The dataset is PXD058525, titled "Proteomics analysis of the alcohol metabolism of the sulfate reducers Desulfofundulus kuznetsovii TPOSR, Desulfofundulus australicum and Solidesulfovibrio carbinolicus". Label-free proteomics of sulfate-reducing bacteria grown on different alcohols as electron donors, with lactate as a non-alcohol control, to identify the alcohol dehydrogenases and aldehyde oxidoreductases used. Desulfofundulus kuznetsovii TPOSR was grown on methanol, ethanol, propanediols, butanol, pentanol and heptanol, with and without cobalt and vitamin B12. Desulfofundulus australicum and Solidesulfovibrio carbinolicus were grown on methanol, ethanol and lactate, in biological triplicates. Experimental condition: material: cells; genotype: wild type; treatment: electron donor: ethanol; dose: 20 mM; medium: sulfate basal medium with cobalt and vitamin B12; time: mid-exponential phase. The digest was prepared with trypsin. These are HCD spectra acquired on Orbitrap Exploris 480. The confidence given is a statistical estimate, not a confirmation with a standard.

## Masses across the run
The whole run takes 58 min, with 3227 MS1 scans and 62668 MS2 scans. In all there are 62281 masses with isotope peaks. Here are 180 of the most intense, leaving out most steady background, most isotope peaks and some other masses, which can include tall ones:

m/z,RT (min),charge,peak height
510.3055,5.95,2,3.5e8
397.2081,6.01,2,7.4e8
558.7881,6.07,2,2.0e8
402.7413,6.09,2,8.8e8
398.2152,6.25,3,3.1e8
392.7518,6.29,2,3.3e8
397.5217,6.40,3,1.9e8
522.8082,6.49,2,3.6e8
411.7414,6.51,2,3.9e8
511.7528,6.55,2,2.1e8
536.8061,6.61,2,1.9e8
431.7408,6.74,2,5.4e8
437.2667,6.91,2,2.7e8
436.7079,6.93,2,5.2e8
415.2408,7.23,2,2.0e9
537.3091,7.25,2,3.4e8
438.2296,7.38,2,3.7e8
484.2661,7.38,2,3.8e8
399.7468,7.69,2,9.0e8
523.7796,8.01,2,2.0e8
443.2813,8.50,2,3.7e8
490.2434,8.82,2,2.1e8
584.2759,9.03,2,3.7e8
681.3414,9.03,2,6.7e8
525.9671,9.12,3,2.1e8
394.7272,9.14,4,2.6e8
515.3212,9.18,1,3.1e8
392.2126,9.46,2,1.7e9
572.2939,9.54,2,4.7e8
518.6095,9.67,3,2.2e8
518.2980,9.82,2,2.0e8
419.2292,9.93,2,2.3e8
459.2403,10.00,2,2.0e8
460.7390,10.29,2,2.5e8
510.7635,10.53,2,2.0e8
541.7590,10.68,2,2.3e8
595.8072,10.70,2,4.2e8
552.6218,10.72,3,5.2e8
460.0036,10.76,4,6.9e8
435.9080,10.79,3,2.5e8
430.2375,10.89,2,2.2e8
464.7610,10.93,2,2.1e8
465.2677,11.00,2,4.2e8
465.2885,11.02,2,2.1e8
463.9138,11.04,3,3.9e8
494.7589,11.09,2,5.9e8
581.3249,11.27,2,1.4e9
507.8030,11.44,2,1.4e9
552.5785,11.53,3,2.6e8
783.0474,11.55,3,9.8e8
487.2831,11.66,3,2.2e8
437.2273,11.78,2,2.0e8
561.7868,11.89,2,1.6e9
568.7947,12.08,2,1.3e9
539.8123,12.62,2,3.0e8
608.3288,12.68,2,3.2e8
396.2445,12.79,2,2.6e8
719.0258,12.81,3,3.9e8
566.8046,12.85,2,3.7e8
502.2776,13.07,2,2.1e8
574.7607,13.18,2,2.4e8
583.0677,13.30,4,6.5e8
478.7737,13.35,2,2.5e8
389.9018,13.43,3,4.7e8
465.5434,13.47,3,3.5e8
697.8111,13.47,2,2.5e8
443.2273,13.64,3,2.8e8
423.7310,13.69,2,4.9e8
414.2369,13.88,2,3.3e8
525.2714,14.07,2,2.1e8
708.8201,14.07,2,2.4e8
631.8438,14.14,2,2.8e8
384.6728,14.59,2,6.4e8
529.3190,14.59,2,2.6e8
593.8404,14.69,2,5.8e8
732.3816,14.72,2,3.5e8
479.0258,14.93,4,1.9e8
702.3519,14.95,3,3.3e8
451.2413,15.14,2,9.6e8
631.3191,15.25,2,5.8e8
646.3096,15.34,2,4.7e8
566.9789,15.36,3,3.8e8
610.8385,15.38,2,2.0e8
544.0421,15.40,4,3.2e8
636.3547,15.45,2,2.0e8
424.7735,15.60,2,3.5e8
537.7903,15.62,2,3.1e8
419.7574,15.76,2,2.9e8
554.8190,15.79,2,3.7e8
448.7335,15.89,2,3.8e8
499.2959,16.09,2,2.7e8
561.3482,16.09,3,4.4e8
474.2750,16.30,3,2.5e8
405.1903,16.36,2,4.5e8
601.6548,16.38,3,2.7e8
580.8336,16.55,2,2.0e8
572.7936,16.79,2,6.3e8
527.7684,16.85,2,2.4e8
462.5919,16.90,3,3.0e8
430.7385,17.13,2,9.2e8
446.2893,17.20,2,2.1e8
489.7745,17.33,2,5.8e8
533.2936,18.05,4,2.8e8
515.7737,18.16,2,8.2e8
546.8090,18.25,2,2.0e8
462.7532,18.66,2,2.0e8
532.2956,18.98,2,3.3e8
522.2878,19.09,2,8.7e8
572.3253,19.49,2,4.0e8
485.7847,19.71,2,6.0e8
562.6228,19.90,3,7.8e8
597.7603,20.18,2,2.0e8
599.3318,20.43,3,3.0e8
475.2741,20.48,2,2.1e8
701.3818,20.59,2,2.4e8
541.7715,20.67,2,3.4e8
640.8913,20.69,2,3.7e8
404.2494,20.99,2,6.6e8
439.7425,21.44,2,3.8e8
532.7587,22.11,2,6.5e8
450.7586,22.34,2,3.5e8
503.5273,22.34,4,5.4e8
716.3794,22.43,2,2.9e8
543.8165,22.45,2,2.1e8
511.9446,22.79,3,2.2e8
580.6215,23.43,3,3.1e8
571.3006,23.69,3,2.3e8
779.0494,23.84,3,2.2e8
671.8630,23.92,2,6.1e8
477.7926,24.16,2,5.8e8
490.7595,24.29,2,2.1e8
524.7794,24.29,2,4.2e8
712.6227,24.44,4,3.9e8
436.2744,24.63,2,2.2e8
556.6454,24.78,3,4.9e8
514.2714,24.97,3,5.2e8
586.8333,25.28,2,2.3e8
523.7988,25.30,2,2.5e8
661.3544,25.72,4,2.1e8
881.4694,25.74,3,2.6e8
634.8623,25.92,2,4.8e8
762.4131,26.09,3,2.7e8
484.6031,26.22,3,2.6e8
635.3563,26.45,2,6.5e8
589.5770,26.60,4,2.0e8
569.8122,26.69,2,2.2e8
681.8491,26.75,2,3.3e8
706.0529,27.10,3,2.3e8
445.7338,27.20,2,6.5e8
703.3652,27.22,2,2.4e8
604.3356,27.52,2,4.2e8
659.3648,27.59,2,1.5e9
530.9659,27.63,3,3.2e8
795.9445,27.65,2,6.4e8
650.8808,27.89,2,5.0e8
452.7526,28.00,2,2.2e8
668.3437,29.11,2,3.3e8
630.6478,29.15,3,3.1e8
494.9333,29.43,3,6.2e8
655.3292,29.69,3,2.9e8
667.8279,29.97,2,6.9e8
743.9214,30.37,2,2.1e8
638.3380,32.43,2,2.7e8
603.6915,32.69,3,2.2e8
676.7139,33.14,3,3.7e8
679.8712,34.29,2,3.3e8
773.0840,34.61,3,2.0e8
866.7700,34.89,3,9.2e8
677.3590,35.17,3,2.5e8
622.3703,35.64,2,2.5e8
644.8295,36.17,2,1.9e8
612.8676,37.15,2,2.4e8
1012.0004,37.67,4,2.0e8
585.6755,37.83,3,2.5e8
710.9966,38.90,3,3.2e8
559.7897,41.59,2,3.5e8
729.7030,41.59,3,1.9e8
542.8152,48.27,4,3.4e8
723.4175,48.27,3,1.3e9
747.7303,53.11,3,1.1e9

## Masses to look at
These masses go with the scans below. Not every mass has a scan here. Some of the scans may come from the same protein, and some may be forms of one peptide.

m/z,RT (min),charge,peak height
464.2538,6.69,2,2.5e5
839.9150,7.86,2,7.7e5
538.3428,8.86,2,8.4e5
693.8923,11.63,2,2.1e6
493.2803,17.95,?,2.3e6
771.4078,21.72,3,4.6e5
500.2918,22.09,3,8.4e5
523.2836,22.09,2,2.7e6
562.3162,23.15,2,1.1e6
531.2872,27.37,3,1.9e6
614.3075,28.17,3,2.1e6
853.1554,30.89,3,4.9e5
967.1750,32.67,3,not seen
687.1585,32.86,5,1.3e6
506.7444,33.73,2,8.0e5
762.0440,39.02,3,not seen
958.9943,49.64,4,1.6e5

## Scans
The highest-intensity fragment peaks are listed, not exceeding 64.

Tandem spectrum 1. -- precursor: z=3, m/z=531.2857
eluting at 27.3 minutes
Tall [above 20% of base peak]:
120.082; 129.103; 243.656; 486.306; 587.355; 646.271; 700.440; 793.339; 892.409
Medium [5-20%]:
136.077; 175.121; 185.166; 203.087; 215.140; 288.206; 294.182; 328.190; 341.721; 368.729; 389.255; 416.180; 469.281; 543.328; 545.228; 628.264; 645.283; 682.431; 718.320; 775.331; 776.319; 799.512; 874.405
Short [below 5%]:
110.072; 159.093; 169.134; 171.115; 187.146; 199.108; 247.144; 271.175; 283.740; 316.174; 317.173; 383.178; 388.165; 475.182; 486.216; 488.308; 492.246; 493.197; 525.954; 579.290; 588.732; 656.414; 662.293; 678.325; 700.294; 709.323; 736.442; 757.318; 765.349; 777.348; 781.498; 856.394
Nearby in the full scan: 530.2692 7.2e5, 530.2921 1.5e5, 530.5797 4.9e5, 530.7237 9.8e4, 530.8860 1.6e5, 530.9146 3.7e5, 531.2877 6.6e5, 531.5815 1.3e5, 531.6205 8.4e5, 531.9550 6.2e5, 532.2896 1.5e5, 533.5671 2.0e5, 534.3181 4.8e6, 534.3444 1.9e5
Assignments: 175.12 y1; 288.21 y2; 389.26 y3; 486.31 y4; 243.66 y4 2+; 587.36 y5; 294.18 y5 2+; 700.44 y6; 799.51 y7; 416.18 b4; 545.23 b5; 646.27 b6; 793.34 b7; 892.41 b8; 271.18 y2-NH3; 469.28 y4-NH3; 682.43 y6-H2O; 341.72 y6-H2O 2+; 781.50 y7-H2O; 628.26 b6-H2O; 775.33 b7-H2O; 776.32 b7-NH3; 388.17 b7-H2O 2+; 874.41 b8-H2O; 765.35 a7; 171.12 int(TP-CO); 187.15 int(LT-CO); 199.11 int(TP); 215.14 int(LT); 247.14 int(FV); 493.20 int(DETF); 120.08 immonium F
Sequence: DGKDETFVLTPTLR (confident)

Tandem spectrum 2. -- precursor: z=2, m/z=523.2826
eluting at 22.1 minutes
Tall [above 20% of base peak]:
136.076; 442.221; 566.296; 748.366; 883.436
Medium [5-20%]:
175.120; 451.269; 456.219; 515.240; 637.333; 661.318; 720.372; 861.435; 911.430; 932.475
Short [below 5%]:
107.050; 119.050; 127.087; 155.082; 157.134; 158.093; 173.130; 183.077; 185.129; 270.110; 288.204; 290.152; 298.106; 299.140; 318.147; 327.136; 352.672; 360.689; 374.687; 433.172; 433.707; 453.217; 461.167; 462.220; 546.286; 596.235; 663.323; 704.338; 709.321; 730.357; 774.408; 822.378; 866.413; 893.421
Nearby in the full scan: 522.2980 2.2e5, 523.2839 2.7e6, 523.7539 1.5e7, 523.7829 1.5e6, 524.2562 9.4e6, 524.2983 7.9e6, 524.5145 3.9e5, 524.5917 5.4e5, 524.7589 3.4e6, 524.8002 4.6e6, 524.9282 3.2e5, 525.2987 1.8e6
Assignments: 175.12 y1; 546.29 y4; 661.32 y5; 774.41 y6; 861.44 y7; 932.48 y8; 185.13 b2; 158.09 y1-NH3; 157.13 a2
Sequence: IASIDELER (probable)

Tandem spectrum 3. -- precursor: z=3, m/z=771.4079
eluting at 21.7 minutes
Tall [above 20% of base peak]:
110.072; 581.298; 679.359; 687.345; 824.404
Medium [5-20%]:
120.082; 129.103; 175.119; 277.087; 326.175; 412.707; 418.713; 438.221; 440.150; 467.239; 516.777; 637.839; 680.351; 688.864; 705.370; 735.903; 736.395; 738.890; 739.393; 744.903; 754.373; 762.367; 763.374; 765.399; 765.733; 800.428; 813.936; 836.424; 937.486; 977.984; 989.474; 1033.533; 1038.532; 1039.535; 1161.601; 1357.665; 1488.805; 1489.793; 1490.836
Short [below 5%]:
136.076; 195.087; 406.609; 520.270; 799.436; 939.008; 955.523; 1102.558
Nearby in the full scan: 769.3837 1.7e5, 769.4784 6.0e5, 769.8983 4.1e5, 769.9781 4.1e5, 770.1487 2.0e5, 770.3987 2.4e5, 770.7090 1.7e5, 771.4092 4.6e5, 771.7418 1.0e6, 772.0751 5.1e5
Assignments: 175.12 y1; 687.35 y6; 824.40 y7; 412.71 y7 2+; 937.49 y8; 1038.53 y9; 738.89 y13 2+; 195.09 b2; 438.22 b4; 705.37 b7; 836.42 b8; 418.71 b8 2+; 467.24 b9 2+; 516.78 b10 2+; 1161.60 b11; 581.30 b11 2+; 637.84 b12 2+; 1488.81 b14; 744.90 b14 2+; 679.36 b13-H2O 2+; 735.90 b14-H2O 2+; 736.40 b14-NH3 2+; 765.40 p-H2O 3+; 765.73 p-NH3 3+; 326.18 int(PVE); 110.07 immonium H; 739.39 y13 2+ isotope; 1039.54 y9 isotope
Sequence: GHSRPLGMPVELTLHPSEQAR (confident)

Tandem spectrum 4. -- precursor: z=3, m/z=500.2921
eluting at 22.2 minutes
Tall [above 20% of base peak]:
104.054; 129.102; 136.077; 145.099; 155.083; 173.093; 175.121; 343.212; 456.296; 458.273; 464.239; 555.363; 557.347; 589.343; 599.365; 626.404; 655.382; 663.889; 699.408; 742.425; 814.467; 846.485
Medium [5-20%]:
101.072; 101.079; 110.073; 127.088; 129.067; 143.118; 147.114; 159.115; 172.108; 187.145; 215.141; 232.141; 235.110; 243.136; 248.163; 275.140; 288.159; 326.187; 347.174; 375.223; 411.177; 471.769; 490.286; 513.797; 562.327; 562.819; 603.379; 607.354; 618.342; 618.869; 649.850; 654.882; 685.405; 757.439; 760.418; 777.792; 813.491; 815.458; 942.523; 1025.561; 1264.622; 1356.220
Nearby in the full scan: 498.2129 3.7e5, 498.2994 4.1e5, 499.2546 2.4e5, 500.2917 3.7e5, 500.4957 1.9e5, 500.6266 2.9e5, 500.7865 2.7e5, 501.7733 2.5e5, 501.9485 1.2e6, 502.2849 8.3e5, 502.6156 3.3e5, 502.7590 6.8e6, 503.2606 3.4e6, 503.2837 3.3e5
Assignments: 175.12 y1; 343.21 y3; 172.11 y3 2+; 456.30 y4; 557.35 y5; 685.41 y6; 742.43 y7; 607.35 y11 2+; 663.89 y12 2+; 699.41 y13 2+; 173.09 b2; 589.34 b5; 757.44 b7; 814.47 b8; 942.52 b9; 471.77 b9 2+; 326.19 y3-NH3; 654.88 y12-H2O 2+; 655.38 y12-NH3 2+; 155.08 b2-H2O; 1025.56 b10-H2O; 145.10 a2; 129.07 int(AG); 187.15 int(TL-CO); 215.14 int(TL); 101.07 immonium Q
Sequence: TALRFPAGQTLPAR (confident)

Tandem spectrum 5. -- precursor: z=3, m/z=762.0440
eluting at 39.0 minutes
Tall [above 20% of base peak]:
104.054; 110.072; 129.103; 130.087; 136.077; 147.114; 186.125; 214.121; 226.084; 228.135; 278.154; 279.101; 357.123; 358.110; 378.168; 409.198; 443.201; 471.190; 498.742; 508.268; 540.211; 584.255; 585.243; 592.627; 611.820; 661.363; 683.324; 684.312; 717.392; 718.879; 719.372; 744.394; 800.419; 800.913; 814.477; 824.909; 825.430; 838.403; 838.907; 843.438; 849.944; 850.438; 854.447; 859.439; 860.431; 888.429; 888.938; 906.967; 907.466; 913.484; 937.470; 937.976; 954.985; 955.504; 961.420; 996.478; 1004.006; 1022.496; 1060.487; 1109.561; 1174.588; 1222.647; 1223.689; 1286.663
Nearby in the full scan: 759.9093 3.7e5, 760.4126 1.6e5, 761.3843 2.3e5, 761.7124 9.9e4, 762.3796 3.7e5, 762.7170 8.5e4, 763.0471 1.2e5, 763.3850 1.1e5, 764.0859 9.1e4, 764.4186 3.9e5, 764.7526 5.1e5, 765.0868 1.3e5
Assignments: none
Sequence: unknown

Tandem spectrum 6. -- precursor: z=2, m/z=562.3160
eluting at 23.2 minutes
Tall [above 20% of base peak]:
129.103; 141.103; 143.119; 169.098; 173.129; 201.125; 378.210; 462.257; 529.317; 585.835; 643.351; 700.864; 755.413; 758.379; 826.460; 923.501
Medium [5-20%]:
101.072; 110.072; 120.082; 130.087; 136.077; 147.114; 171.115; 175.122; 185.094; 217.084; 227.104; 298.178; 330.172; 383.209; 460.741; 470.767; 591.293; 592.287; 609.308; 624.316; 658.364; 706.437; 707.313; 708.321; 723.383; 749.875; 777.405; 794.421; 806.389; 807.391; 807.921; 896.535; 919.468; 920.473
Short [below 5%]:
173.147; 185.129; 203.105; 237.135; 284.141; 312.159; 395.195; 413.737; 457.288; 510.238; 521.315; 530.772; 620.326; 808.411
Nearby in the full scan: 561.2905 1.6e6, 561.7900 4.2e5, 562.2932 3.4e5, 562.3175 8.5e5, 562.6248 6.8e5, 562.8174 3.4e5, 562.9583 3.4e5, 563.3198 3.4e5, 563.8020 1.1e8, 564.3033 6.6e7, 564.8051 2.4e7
Assignments: 147.11 y1; 529.32 y4; 658.36 y5; 755.41 y6; 378.21 y6 2+; 826.46 y7; 923.50 y8; 462.26 y8 2+; 201.13 b2; 298.18 b3; 129.10 y1-H2O; 130.09 y1-NH3; 173.13 a2; 383.21 int(PWV); 395.20 int(PAPE); 510.24 int(PEPW); 609.31 int(PEPWV)
Sequence: TVPAPEPWVK (confident)

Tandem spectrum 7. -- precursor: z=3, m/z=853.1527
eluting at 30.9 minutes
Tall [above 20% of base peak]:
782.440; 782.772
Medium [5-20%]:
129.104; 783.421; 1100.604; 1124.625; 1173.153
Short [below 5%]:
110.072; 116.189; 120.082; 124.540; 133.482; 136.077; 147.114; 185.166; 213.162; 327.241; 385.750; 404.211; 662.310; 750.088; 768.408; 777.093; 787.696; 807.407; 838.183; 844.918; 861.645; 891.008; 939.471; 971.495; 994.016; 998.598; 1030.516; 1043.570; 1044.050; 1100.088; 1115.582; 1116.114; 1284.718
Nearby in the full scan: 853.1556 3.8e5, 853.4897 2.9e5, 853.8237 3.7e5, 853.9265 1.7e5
Assignments: 147.11 y1; 385.75 y7 2+; 998.60 y9; 891.01 y17 2+; 1124.63 y21 2+; 750.09 y21 3+; 1173.15 y22 2+; 782.44 y22 3+; 213.16 b2; 1100.09 b21 2+; 129.10 y1-H2O; 1116.11 y21-NH3 2+; 185.17 a2; 782.77 y22 3+ isotope
Sequence: VLPPELQNQIAAGEVVERPASVLK (probable)

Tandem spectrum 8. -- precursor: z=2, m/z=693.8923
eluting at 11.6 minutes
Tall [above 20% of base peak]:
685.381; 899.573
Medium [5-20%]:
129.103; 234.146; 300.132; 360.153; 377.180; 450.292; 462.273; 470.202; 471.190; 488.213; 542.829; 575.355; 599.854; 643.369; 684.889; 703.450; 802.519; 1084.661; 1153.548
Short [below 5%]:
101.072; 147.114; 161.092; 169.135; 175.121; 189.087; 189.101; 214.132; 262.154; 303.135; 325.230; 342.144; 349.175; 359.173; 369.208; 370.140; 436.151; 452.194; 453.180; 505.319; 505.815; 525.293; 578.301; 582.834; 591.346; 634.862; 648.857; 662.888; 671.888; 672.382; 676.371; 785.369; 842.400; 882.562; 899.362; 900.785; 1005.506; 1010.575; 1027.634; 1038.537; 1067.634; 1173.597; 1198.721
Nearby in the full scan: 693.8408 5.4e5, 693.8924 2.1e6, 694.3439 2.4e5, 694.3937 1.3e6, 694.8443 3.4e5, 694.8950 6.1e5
Assignments: 175.12 y1; 262.15 y2; 462.27 y4; 575.36 y5; 703.45 y6; 802.52 y7; 899.57 y8; 450.29 y8 2+; 1027.63 y9; 1084.66 y10; 542.83 y10 2+; 599.85 y11 2+; 643.37 y12 2+; 189.09 b2; 303.14 b3; 360.15 b4; 488.21 b5; 505.32 y9-H2O 2+; 1067.63 y10-NH3; 591.35 y11-NH3 2+; 634.86 y12-NH3 2+; 342.14 b4-H2O; 470.20 b5-H2O; 471.19 b5-NH3; 161.09 a2; 684.89 p-H2O 2+; 685.38 p-NH3 2+; 300.13 int(NGQ); 101.07 immonium Q
Sequence: TSNGQPVKLTVSR (confident)

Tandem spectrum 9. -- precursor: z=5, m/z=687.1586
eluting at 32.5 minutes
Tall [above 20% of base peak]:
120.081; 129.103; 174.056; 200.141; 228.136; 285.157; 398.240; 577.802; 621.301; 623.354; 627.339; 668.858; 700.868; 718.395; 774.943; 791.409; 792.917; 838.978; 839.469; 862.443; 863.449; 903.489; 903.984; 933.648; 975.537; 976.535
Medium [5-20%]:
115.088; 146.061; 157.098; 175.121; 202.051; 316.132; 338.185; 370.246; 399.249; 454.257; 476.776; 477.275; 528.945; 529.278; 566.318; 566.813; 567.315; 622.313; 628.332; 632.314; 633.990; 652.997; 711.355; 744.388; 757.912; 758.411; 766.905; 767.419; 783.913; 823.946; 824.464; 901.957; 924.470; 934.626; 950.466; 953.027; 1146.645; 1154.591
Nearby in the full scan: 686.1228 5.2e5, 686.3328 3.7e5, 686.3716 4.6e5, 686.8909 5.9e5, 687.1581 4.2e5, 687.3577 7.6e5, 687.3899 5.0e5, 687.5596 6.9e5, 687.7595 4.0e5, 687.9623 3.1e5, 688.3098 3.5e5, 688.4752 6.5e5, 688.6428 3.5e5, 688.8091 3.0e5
Assignments: none
Sequence: no peptide assigned
Seems to contain ions of: NLGIIAGLPADYR [z=2] - 175.12 y1; 228.14 b2; 285.16 b3; 338.19 y2; 398.24 b4; 621.30 y5; 791.41 y7; 862.44 y8

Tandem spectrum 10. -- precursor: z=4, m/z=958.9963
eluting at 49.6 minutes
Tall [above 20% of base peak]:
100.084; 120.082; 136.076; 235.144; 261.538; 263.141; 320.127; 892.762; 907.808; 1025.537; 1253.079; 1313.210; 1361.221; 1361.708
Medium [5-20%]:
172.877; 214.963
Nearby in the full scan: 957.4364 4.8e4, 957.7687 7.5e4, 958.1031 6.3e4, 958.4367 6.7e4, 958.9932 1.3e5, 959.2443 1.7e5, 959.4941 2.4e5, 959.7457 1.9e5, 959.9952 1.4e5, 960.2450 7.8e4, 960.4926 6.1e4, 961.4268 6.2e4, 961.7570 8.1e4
Assignments: none
Sequence: unassigned

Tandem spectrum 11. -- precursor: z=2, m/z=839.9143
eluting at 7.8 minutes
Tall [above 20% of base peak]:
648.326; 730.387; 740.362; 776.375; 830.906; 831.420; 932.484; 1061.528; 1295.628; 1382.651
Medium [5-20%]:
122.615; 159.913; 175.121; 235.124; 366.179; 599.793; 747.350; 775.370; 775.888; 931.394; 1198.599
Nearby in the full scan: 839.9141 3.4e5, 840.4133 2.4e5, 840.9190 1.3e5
Assignments: 175.12 y1; 730.39 y7; 831.42 y8; 932.48 y9; 1061.53 y10; 1198.60 y11; 599.79 y11 2+; 1295.63 y12; 648.33 y12 2+; 1382.65 y13; 740.36 y14 2+; 775.89 y15 2+; 747.35 b8; 366.18 b5-H2O; 830.91 p-H2O 2+
Sequence: AGAPSPHETTPSGQSVR (confident)

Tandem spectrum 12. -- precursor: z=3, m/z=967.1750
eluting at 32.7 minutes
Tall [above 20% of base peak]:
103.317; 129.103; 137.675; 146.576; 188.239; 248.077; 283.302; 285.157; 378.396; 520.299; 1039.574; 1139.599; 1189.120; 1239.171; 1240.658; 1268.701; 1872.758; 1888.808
Assignments: 1039.57 y10; 520.30 y10 2+; 1268.70 y13; 1139.60 y23 2+; 1189.12 y24 2+; 129.10 y1-H2O; 285.16 int(VGQ)
Sequence: SMGFVVDTPRPGMAAITGAPPELTVGQAK at M+1 (possible)

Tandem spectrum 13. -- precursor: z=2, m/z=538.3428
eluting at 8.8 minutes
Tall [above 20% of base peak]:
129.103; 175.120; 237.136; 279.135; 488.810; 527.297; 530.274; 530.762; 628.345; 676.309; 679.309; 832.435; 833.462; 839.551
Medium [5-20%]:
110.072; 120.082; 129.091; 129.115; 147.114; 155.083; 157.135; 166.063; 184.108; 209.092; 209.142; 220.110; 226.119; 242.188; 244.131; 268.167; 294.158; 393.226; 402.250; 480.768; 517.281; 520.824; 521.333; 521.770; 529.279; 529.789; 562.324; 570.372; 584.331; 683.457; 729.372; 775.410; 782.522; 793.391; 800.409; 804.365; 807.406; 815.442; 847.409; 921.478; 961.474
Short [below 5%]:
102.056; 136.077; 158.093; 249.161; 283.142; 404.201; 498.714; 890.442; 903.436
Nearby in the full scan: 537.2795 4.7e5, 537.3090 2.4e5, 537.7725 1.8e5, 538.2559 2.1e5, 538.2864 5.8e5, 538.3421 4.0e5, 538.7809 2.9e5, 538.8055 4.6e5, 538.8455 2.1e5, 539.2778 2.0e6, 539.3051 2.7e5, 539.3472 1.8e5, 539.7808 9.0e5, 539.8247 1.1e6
Assignments: 175.12 y1; 570.37 y5; 683.46 y6; 782.52 y7; 839.55 y8; 488.81 y9 2+; 237.14 b2; 294.16 b3; 393.23 b4; 158.09 y1-NH3; 209.14 a2; 110.07 immonium H; 129.12 immonium R
Sequence: VHGVLGKPLR (confident)

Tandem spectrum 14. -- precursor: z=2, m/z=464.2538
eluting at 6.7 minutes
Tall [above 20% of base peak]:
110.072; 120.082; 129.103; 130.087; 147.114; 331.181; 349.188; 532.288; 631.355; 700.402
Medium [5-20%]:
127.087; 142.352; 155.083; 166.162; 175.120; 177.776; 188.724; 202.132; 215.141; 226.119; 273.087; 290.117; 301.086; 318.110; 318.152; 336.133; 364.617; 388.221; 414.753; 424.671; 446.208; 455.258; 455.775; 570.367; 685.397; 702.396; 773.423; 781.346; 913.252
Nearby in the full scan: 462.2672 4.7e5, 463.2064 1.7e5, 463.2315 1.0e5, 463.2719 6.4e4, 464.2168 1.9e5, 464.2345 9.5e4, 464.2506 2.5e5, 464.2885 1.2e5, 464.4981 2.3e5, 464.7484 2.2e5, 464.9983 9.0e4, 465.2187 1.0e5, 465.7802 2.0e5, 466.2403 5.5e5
Assignments: 175.12 y1; 532.29 y5; 631.36 y6; 702.40 y7; 773.42 y8; 155.08 b2; 226.12 b3; 127.09 a2; 455.26 p-H2O 2+
Sequence: GPAAVAQGTR (probable)

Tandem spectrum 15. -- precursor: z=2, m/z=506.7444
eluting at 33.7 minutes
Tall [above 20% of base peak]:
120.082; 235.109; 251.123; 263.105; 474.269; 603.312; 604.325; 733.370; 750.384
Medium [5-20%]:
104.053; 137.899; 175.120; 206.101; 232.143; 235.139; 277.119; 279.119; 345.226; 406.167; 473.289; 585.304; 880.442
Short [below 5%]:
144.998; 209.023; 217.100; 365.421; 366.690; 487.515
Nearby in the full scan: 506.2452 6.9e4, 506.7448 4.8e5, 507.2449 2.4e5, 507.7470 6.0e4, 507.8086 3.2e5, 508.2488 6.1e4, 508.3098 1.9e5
Assignments: 175.12 y1; 232.14 y2; 345.23 y3; 474.27 y4; 603.31 y5; 750.38 y6; 263.11 b2; 585.30 y5-H2O; 366.69 y6-H2O 2+; 235.11 a2; 277.12 int(FE); 120.08 immonium F
Sequence: DFFEELGR (confident)

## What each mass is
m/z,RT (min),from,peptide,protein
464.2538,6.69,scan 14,GPAAVAQGTR,mutL
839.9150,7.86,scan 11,AGAPSPHETTPSGQSVR,mutL
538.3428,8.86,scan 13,VHGVLGKPLR,mutL
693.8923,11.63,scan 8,TSNGQPVKLTVSR,rseP
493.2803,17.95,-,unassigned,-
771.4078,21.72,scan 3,GHSRPLGMPVELTLHPSEQAR,mutL
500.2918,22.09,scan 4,TALRFPAGQTLPAR,mutL
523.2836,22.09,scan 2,IASIDELER,mutL
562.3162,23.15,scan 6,TVPAPEPWVK,mutL
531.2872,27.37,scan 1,DGKDETFVLTPTLR,rseP
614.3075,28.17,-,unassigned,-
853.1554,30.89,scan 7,VLPPELQNQIAAGEVVERPASVLK,mutL
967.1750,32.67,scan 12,SMGFVVDTPRPGMAAITGAPPELTVGQAK at M+1 (uncertain),"mutL, if the peptide is right"
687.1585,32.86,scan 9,unassigned,-
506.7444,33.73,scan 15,DFFEELGR,mutL
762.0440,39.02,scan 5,unassigned,-
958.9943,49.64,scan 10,unassigned,-

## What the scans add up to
- Scans 1 and 8: 2 peptides of Zinc metalloprotease (rseP, A0A4P6HSE0, Solidesulfovibrio carbinolicus). These scans cover residues 170-196 of its 359 residues.
- Scans 2, 3, 4, 6, 7, 11, 13, 14 and 15: 9 peptides of DNA mismatch repair protein MutL (mutL, A0A4P6HQ66, Solidesulfovibrio carbinolicus). These scans cover residues 12-35, 87-95, 141-150, 201-214, 239-248, 340-349, 362-386 and 599-619 of its 734 residues. Scan 12 may belong here too.